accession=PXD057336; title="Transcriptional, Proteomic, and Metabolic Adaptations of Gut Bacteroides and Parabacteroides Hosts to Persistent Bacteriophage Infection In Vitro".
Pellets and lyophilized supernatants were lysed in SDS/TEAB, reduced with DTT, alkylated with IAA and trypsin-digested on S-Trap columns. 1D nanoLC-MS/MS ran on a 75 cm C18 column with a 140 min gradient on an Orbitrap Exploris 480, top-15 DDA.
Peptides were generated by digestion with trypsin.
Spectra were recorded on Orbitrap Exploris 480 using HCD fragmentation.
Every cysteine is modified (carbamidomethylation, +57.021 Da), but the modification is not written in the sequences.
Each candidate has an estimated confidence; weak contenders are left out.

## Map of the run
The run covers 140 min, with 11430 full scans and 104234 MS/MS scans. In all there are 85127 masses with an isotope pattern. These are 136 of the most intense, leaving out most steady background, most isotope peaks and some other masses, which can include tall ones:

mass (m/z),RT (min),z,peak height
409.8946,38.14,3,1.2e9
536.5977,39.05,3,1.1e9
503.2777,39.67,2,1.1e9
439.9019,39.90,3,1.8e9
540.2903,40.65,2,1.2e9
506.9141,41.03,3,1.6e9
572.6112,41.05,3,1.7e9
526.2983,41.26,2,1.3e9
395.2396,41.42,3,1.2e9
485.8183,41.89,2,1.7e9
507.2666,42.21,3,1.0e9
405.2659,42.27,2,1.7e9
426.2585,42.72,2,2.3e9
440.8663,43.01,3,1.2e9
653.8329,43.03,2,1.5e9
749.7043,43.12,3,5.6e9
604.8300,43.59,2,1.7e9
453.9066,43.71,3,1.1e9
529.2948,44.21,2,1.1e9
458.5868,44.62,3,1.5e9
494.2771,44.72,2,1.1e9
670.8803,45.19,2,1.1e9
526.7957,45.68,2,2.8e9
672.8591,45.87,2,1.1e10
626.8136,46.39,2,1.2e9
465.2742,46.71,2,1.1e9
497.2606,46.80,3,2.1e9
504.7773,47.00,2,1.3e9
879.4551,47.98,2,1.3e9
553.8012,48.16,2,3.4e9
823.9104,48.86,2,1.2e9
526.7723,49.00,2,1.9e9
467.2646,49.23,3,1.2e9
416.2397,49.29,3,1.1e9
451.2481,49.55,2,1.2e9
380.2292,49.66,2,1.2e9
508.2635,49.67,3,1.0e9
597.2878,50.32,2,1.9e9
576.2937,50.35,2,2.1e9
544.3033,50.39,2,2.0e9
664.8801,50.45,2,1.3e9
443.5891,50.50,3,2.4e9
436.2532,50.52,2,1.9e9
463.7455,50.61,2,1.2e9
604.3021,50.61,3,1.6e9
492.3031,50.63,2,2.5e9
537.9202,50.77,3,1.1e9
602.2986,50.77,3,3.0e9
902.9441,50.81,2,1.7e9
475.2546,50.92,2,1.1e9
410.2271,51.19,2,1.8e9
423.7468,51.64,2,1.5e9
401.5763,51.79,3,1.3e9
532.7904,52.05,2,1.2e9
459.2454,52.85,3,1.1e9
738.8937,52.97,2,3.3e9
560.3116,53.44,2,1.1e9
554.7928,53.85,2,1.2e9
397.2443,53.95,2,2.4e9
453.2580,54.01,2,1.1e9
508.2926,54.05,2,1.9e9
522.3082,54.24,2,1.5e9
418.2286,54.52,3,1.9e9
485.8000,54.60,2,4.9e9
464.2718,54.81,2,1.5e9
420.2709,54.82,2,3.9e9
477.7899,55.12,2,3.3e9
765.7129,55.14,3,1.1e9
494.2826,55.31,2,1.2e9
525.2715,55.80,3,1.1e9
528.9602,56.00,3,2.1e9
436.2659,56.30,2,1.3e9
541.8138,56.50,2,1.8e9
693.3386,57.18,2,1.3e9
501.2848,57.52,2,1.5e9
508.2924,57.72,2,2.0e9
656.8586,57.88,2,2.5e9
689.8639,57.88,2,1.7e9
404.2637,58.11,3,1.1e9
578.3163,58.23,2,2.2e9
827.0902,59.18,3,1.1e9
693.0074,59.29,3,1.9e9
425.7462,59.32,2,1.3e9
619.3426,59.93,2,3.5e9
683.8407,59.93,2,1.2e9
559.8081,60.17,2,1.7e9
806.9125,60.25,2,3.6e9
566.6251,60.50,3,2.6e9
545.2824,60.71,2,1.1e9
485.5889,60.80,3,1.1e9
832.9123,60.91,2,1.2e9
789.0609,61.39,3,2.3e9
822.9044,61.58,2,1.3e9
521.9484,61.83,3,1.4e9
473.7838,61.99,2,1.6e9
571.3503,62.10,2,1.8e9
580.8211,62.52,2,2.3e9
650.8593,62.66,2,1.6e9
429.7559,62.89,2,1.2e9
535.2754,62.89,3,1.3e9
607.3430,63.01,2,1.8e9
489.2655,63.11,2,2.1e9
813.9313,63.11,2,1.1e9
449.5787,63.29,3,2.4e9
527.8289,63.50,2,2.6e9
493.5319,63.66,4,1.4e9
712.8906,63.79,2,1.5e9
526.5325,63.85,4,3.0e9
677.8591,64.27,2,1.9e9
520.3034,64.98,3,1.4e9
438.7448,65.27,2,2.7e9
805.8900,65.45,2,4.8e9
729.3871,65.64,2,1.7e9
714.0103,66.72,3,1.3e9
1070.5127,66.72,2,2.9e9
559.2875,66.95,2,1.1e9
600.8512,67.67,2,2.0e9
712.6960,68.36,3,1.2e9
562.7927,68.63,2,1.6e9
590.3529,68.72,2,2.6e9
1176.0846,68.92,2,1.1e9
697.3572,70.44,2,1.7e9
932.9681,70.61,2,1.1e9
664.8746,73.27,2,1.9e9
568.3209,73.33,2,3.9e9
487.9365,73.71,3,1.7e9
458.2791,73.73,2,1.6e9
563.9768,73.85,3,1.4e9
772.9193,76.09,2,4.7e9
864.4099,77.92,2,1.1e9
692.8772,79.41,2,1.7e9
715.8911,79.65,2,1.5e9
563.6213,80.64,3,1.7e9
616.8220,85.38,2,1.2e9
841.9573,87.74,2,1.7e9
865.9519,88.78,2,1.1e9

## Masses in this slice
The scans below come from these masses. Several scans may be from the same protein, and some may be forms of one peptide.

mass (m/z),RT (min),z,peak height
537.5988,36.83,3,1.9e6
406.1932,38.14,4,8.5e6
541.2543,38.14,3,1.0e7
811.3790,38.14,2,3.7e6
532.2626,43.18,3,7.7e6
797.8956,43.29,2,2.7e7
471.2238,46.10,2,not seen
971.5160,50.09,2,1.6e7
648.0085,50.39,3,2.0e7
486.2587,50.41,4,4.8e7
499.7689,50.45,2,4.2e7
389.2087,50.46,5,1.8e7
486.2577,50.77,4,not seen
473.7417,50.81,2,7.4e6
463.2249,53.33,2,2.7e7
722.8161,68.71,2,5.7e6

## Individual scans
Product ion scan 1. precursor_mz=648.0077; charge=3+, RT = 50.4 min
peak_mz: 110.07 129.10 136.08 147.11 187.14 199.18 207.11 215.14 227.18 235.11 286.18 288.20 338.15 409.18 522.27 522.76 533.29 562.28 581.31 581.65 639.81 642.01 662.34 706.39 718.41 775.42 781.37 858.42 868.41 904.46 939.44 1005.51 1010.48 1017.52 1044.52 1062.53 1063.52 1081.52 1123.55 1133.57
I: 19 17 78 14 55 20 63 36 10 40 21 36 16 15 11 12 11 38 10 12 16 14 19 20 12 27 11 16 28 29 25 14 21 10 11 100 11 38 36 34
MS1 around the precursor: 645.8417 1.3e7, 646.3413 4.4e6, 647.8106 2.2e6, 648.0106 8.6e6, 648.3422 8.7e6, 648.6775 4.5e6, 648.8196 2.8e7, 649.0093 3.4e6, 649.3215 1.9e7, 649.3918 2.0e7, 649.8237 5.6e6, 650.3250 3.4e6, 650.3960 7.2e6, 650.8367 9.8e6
Matched peaks:
110.07,H immonium
288.20,y2
338.15,b3
409.18,b4
522.27,b5
562.28,y9++
642.01,precursor-H2O+++
706.39,b7
1123.55,y9
Candidates, best first: {"EAHAIIAIPEDNKHDLR": "probable"}
Probable second peptide in the scan: YAGTELEVEGTK (2+), giving y1 147.11, b2 235.11, y5 533.29, y6 662.34, y7 775.42, y8 904.46, y9 1005.51, y10 1062.53, y11 1133.57

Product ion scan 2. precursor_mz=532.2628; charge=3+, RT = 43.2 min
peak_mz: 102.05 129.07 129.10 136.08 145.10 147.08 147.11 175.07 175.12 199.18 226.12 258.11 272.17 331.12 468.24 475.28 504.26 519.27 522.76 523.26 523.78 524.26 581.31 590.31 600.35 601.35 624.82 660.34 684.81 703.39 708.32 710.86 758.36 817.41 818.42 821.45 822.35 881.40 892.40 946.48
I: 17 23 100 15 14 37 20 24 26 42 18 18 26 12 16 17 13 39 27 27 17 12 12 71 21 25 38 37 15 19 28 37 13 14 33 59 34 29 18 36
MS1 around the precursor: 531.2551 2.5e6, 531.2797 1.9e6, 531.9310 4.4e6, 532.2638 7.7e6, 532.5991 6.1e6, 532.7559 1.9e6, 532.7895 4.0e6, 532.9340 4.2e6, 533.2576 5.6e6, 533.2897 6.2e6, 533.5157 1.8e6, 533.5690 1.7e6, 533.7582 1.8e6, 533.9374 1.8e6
Matched peaks:
147.08,a2
175.07,b2
175.12,y1
258.11,b3-H2O
519.27,y4
581.31,y10++
590.31,y5
624.82,y11++
660.34,y12++
703.39,y6
710.86,y13++
818.42,y7
892.40,b9
946.48,y8
Candidates, best first: {"SSTASSKQDIANMVR": "probable"}

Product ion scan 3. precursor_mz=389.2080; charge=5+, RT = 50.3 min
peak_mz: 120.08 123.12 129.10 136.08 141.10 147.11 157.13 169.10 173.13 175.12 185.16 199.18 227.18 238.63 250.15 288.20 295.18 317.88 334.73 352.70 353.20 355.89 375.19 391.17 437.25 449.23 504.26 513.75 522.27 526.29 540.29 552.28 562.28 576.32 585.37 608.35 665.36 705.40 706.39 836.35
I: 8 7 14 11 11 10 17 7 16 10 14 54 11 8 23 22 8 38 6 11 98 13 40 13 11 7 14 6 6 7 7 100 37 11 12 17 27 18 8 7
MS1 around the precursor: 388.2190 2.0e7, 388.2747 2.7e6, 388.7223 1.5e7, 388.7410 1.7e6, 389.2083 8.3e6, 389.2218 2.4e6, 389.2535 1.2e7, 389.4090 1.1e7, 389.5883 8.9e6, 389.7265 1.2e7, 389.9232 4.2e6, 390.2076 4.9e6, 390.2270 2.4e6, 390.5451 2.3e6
The same neutral mass as scan 1, in a different charge state and at about the same time. Shared peaks include scan 1's b5, b7, y2 and y9++.
Matched peaks:
175.12,y1
288.20,y2
375.19,y9+++
391.17,b4-H2O
449.23,y7++
504.26,b5-H2O
522.27,b5
540.29,y4
552.28,b15+++
562.28,y9++
706.39,b7
Candidates, best first: {"EAHAIIAIPEDNKHDLR": "secure"}

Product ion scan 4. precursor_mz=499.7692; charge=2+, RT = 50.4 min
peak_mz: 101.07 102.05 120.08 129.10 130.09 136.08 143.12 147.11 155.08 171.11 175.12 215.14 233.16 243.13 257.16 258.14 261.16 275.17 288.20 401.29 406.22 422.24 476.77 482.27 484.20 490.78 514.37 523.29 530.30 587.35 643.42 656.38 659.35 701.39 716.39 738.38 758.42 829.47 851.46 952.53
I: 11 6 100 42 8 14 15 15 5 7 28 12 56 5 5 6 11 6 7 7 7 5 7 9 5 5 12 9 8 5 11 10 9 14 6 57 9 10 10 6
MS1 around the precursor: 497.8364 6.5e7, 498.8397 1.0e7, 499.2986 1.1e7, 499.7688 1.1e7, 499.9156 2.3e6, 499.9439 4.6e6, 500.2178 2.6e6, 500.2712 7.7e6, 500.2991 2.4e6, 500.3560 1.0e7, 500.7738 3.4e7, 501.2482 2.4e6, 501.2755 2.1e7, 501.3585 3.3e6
Matched peaks:
101.07,Q immonium
120.08,F immonium
129.10,y1-H2O
130.09,y1-NH3
147.11,y1
233.16,a2
257.16,y2-H2O
258.14,y2-NH3
261.16,b2
275.17,y2
422.24,y3
523.29,y4
738.38,y6
851.46,y7
Candidates, best first: {"FLSQTFQK": "secure"}

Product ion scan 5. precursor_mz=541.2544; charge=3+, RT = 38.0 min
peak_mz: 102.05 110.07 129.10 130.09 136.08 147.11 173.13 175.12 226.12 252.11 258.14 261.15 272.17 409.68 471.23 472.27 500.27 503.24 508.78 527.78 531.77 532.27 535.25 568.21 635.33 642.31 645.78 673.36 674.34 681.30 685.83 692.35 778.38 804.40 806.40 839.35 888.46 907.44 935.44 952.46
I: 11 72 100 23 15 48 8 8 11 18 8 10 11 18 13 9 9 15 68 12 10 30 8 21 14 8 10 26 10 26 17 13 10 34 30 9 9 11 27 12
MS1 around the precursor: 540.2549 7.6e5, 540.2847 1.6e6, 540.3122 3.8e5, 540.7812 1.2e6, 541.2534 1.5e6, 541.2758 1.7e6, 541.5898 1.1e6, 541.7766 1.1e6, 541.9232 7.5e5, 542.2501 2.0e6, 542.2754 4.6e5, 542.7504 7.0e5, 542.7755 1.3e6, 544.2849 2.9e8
Matched peaks:
110.07,H immonium
129.10,y1-H2O
130.09,y1-NH3
147.11,y1
252.11,b3
261.15,y2
409.68,b9++
471.23,y9++
527.78,y10++
535.25,precursor-H2O+++
568.21,b7
642.31,y13++
645.78,b14++
673.36,y7
681.30,b8
685.83,y14++
804.40,y8
Candidates, best first: {"GGHSGGDIHMGLGNANK": "secure"}
Probable second peptide in the scan: RFPAYGNEK (2+), giving b4 472.27, b5 635.33, b6 692.35, b7 806.40, b8 935.44

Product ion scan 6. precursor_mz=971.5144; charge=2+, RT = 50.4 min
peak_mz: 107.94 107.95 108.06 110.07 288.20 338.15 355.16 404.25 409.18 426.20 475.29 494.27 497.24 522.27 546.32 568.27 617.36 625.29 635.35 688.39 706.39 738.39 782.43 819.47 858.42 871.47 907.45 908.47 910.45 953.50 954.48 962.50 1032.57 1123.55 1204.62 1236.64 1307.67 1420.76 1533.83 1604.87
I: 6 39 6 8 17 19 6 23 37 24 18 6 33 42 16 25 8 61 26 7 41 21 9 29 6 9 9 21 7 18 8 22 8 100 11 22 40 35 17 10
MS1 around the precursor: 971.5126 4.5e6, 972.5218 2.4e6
The same neutral mass as scan 3, in a different charge state and at about the same time. Recurring here: scan 3's b5, b7 and y2.
Matched peaks:
110.07,H immonium
288.20,y2
338.15,b3
409.18,b4
494.27,a5
522.27,b5
635.35,b6
706.39,b7
782.43,y6
819.47,b8
871.47,y15++
962.50,precursor-H2O++
1123.55,y9
1236.64,y10
1307.67,y11
1420.76,y12
1533.83,y13
1604.87,y14
Candidates, best first: {"EAHAIIAIPEDNKHDLR": "probable"}

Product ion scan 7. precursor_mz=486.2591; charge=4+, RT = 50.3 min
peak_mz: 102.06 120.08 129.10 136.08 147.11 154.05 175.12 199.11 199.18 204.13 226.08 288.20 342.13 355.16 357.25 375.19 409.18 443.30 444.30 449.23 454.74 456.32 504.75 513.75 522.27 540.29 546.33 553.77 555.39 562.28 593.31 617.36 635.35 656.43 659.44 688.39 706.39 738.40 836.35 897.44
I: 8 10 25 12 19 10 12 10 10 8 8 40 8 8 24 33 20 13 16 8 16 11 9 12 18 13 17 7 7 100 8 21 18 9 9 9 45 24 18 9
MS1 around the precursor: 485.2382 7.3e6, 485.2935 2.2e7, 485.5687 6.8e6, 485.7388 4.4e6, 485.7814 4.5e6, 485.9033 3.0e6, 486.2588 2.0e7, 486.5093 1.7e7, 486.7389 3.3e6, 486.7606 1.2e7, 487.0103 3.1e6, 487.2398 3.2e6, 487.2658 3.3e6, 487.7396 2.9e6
Same neutral mass as scan 3, in a different charge state and at about the same time. Shared peaks include scan 3's b5, b7, y1, y2, y4, y7++, y9++ and y9+++.
Matched peaks:
102.06,a1
175.12,y1
288.20,y2
342.13,internal PED
375.19,y9+++
409.18,b4
449.23,y7++
504.75,y8-H2O++
513.75,y8++
522.27,b5
540.29,y4
553.77,y9-NH3++
562.28,y9++
635.35,b6
706.39,b7
897.44,y7
Candidates, best first: {"EAHAIIAIPEDNKHDLR": "secure"}

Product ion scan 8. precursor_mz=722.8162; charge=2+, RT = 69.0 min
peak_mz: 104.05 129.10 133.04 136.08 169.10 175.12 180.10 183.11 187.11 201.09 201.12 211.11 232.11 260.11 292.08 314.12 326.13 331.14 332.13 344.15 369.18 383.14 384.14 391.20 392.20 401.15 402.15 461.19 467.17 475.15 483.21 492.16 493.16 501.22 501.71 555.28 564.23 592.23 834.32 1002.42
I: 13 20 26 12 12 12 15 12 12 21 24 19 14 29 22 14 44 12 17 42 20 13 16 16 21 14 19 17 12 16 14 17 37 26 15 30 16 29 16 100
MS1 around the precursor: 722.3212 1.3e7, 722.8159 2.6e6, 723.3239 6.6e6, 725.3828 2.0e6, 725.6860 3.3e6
Matched peaks:
129.10,y1-H2O
133.04,C(cam) immonium
136.08,Y immonium
201.12,a2
211.11,b2-H2O
326.13,b3-H2O
344.15,b3
467.17,y3
501.71,y8++
834.32,y6
1002.42,y8
Candidates, best first: {"EVDVPAGYFCCK": "probable"}

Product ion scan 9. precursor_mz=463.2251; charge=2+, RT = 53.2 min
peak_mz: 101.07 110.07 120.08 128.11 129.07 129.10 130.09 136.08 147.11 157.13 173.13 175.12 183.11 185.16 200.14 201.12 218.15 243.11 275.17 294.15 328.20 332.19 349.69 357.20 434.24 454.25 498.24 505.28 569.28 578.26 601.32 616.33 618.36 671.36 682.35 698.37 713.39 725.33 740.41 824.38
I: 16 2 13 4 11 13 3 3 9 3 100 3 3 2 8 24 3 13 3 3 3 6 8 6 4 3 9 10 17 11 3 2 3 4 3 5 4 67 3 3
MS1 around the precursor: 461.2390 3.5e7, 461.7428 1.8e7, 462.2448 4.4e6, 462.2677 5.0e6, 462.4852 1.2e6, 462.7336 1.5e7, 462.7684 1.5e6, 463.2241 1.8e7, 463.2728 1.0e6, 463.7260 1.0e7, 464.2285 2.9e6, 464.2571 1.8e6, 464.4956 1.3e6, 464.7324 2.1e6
Matched peaks:
101.07,internal GA-CO
120.08,F immonium
129.07,internal GA
129.10,y1-H2O
130.09,y1-NH3
147.11,y1
173.13,a2
183.11,b2-H2O
200.14,y2-H2O
201.12,b2
218.15,y2
275.17,y3
332.19,y4
578.26,y6
725.33,y7
Candidates, best first: {"TVFDMGGAK": "secure"}

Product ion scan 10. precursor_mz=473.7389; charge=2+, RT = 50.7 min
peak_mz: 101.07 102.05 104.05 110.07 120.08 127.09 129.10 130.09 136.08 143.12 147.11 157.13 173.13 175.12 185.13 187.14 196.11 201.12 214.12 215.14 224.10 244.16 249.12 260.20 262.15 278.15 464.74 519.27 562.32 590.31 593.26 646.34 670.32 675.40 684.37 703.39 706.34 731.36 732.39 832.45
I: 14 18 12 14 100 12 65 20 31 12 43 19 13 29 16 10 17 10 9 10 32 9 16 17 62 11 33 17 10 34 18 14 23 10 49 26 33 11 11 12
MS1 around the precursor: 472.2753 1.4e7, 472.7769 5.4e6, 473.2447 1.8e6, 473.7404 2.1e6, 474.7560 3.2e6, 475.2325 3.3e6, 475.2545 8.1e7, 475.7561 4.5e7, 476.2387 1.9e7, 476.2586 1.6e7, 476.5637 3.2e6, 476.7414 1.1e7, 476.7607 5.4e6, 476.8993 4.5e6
Compared with scan 2, the neutral mass is about 648.30 Da lighter. The peaks in common include that scan's y1, y4, y5 and y6.
Matched peaks:
101.07,a1
104.05,M immonium
175.12,y1
464.74,precursor-H2O++
519.27,y4
590.31,y5
703.39,y6
Candidates, best first: {"QDIANMVR": "probable"}

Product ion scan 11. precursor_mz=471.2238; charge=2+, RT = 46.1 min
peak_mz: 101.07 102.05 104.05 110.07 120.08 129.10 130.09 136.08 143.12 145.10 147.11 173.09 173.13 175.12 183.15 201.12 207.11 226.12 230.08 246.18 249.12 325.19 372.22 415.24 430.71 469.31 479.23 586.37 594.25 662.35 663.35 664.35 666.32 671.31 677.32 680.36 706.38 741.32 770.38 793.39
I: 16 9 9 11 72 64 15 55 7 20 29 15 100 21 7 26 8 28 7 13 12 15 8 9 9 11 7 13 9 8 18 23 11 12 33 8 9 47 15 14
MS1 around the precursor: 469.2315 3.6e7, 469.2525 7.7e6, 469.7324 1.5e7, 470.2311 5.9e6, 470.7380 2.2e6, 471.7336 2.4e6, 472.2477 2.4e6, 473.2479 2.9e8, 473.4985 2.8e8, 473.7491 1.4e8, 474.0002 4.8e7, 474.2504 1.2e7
Compared with scan 9, this peptide measures about 16.00 Da heavier. The peaks in common include that scan's b2 and y1. Moved by the same mass: that scan's y6 to 594.25, y7 to 741.32.
Matched peaks:
104.05,M immonium
120.08,F immonium
129.10,y1-H2O
130.09,y1-NH3
147.11,y1
173.13,a2
201.12,b2
479.23,y5
594.25,y6
677.32,y7-CH4SO
741.32,y7
Candidates, best first: {"TVFDM(ox)GGAK": "secure"}

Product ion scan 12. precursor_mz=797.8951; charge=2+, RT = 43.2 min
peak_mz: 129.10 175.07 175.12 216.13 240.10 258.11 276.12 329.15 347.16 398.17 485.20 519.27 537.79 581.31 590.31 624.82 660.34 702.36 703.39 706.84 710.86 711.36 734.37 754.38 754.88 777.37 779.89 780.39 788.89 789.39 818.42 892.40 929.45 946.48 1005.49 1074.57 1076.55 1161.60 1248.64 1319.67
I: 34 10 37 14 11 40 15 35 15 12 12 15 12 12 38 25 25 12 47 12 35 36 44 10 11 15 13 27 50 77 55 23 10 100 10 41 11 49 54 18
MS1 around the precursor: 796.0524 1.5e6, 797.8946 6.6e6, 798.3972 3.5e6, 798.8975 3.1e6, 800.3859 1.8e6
Same neutral mass as scan 2, in a different charge state and at about the same time. The peaks in common include that scan's y5, y6, y7, y8, y10++, y11++, y12++ and y13++.
Matched peaks:
175.07,b2
175.12,y1
216.13,internal SK
258.11,b3-H2O
276.12,b3
329.15,b4-H2O
347.16,b4
519.27,y4
537.79,y9++
581.31,y10++
590.31,y5
624.82,y11++
660.34,y12++
702.36,y13-NH3++
703.39,y6
710.86,y13++
711.36,y13++ iso1
754.38,y14++
754.88,y14++ iso1
777.37,b8
788.89,precursor-H2O++
789.39,precursor-NH3++
818.42,y7
892.40,b9
929.45,y8-NH3
946.48,y8
1005.49,b10
1074.57,y9
1161.60,y10
1248.64,y11
1319.67,y12
Candidates, best first: {"SSTASSKQDIANMVR": "secure"}

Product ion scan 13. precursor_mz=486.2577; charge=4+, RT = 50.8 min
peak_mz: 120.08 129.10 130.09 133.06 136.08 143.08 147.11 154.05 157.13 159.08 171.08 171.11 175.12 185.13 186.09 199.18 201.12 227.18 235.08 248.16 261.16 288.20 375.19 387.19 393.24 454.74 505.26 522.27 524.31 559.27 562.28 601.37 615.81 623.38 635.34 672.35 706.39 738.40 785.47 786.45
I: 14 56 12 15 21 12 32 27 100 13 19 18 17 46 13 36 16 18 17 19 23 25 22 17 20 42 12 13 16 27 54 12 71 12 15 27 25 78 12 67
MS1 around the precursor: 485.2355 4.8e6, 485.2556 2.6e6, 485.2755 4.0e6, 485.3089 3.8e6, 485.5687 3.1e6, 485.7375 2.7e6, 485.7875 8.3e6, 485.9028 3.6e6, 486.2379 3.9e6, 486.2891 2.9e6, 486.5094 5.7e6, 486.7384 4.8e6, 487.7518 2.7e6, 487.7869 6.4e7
Same neutral mass as scan 1, at another charge and at about the same time. Shared peaks include scan 1's b5, b7, y2 and y9++.
Matched peaks:
175.12,y1
288.20,y2
375.19,y9+++
522.27,b5
562.28,y9++
635.34,b6
706.39,b7
Candidates, best first: {"EAHAIIAIPEDNKHDLR": "probable"}

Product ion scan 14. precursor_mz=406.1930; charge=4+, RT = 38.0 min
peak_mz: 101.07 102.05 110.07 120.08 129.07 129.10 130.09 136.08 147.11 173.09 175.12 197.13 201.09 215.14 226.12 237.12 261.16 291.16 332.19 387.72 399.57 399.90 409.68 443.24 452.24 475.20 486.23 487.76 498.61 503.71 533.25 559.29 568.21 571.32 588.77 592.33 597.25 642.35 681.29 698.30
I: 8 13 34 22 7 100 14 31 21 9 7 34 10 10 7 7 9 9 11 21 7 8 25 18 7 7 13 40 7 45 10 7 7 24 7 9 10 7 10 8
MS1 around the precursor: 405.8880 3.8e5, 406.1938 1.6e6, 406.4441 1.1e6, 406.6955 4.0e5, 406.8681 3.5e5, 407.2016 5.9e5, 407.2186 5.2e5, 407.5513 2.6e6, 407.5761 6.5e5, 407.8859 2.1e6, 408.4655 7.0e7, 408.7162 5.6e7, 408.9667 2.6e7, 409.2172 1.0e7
Same neutral mass as scan 5, at another charge and at about the same time. Recurring here: that scan's b7, b8, b9++, y1 and y2.
Matched peaks:
110.07,H immonium
129.10,y1-H2O
130.09,y1-NH3
147.11,y1
261.16,y2
332.19,y3
409.68,b9++
475.20,b10++
486.23,y5-NH3
503.71,b11++
568.21,b7
588.77,b13++
681.29,b8
Candidates, best first: {"GGHSGGDIHMGLGNANK": "secure"}

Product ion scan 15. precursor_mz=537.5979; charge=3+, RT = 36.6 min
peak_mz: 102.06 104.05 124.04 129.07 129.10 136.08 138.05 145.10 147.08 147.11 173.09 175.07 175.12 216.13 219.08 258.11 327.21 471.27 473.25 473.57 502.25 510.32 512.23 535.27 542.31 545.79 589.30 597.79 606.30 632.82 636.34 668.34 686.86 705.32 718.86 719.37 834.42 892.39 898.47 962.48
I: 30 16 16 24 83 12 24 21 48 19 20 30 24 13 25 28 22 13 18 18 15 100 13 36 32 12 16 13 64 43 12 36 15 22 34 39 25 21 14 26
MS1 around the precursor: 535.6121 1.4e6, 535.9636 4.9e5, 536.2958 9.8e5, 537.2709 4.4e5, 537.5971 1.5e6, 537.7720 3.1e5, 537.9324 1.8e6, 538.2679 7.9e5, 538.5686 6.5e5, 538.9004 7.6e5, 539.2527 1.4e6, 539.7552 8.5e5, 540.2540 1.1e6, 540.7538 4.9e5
Against scan 12, the neutral mass is about 16.00 Da heavier. The peaks in common include that scan's b2, b9 and y1. Moved by the same mass, divided by the ion's charge: scan 12's y4 to 535.27, y5 to 606.30, y7 to 834.42, y8 to 962.48, y9++ to 545.79.
Matched peaks:
104.05,M immonium
145.10,internal TA-CO
147.08,a2
173.09,internal TA
175.07,b2
175.12,y1
216.13,internal SK
258.11,b3-H2O
535.27,y4
542.31,y5-CH4SO
545.79,y9++
589.30,y10++
606.30,y5
632.82,y11++
636.34,y12-CH4SO++
668.34,y12++
686.86,y13-CH4SO++
718.86,y13++
834.42,y7
892.39,b9
898.47,y8-CH4SO
962.48,y8
Candidates, best first: {"SSTASSKQDIANM(ox)VR": "secure"}

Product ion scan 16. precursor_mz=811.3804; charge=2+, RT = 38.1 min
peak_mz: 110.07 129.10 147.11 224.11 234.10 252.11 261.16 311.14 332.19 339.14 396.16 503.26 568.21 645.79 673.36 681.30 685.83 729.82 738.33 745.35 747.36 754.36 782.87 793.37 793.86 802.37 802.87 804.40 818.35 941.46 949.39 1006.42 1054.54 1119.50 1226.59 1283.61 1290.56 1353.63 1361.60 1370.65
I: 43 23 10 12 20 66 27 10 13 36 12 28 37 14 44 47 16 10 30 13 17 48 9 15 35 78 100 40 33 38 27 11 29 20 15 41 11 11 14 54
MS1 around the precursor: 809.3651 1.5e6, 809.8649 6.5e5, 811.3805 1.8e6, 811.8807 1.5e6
Same neutral mass as scan 14, in a different charge state and at about the same time. The peaks in common include scan 14's b7, b8, y1, y2 and y3.
Matched peaks:
110.07,H immonium
129.10,y1-H2O
147.11,y1
224.11,a3
234.10,b3-H2O
252.11,b3
261.16,y2
311.14,a4
332.19,y3
339.14,b4
396.16,b5
503.26,y5
568.21,b7
645.79,b14++
673.36,y7
681.30,b8
685.83,y14++
729.82,b16-NH3++
738.33,b16++
745.35,y15-H2O++
754.36,y15++
782.87,y16++
802.37,precursor-H2O++
802.87,precursor-NH3++
804.40,y8
818.35,b9
941.46,y9
949.39,b10
1006.42,b11
1054.54,y10
1119.50,b12
1226.59,y12
1283.61,y13
1290.56,b14
1353.63,y14-NH3
1361.60,b15
1370.65,y14
Candidates, best first: {"GGHSGGDIHMGLGNANK": "secure"}

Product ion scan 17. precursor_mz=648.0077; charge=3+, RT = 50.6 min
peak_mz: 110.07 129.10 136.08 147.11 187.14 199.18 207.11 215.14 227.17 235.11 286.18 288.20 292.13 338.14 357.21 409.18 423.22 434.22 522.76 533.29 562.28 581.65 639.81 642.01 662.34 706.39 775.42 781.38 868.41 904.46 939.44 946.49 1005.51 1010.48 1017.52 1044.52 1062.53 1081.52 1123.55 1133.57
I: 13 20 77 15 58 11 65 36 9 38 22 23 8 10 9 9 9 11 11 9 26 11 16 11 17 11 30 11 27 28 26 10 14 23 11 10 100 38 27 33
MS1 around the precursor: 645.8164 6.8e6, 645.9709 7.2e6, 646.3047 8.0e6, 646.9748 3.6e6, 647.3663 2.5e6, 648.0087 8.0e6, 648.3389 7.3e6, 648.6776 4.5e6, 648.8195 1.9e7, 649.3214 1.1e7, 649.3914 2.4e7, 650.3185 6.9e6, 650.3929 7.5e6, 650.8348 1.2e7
The same precursor as scan 1 and at about the same time. Shared peaks include that scan's b3, b4, b7, y2, y9 and y9++.
Matched peaks:
110.07,H immonium
288.20,y2
338.14,b3
409.18,b4
562.28,y9++
642.01,precursor-H2O+++
706.39,b7
1123.55,y9
Candidates, best first: {"EAHAIIAIPEDNKHDLR": "probable"}
Probable second peptide in the scan: YAGTELEVEGTK (2+), giving y1 147.11, b2 235.11, b3 292.13, y4 434.22, y5 533.29, y6 662.34, y7 775.42, y8 904.46, y9 1005.51, y10 1062.53, y11 1133.57

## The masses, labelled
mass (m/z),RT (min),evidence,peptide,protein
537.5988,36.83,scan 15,SSTASSKQDIANM(ox)VR,Cytosol non-specific dipeptidase (A0A414L7X5)
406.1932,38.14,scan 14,GGHSGGDIHMGLGNANK,Cytosol non-specific dipeptidase (A0A414L7X5)
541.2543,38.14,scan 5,GGHSGGDIHMGLGNANK,Cytosol non-specific dipeptidase (A0A414L7X5)
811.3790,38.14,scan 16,GGHSGGDIHMGLGNANK,Cytosol non-specific dipeptidase (A0A414L7X5)
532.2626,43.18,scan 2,SSTASSKQDIANMVR,Cytosol non-specific dipeptidase (A0A414L7X5)
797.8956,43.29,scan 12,SSTASSKQDIANMVR,Cytosol non-specific dipeptidase (A0A414L7X5)
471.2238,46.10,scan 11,TVFDM(ox)GGAK,Cytosol non-specific dipeptidase (A0A414L7X5)
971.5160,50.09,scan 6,EAHAIIAIPEDNKHDLR,Cytosol non-specific dipeptidase (A0A414L7X5)
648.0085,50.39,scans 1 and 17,EAHAIIAIPEDNKHDLR,Cytosol non-specific dipeptidase (A0A414L7X5)
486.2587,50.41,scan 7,EAHAIIAIPEDNKHDLR,Cytosol non-specific dipeptidase (A0A414L7X5)
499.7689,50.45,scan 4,FLSQTFQK,Cytosol non-specific dipeptidase (A0A414L7X5)
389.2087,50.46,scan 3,EAHAIIAIPEDNKHDLR,Cytosol non-specific dipeptidase (A0A414L7X5)
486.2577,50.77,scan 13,EAHAIIAIPEDNKHDLR,Cytosol non-specific dipeptidase (A0A414L7X5)
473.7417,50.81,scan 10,QDIANMVR,Cytosol non-specific dipeptidase (A0A414L7X5)
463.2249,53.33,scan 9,TVFDMGGAK,Cytosol non-specific dipeptidase (A0A414L7X5)
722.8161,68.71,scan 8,EVDVPAGYFCCK,Cytosol non-specific dipeptidase (A0A414L7X5)

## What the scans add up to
- Scans 1, 2, 3, 4, 5, 6, 7, 8, 9, 10, 11, 12, 13, 14, 15, 16 and 17: 7 peptides of Cytosol non-specific dipeptidase (DW712_14580, A0A414L7X5, Bacteroides intestinalis). These scans cover residues 193-204, 212-228, 233-240, 260-276 and 366-389 of its 486 residues.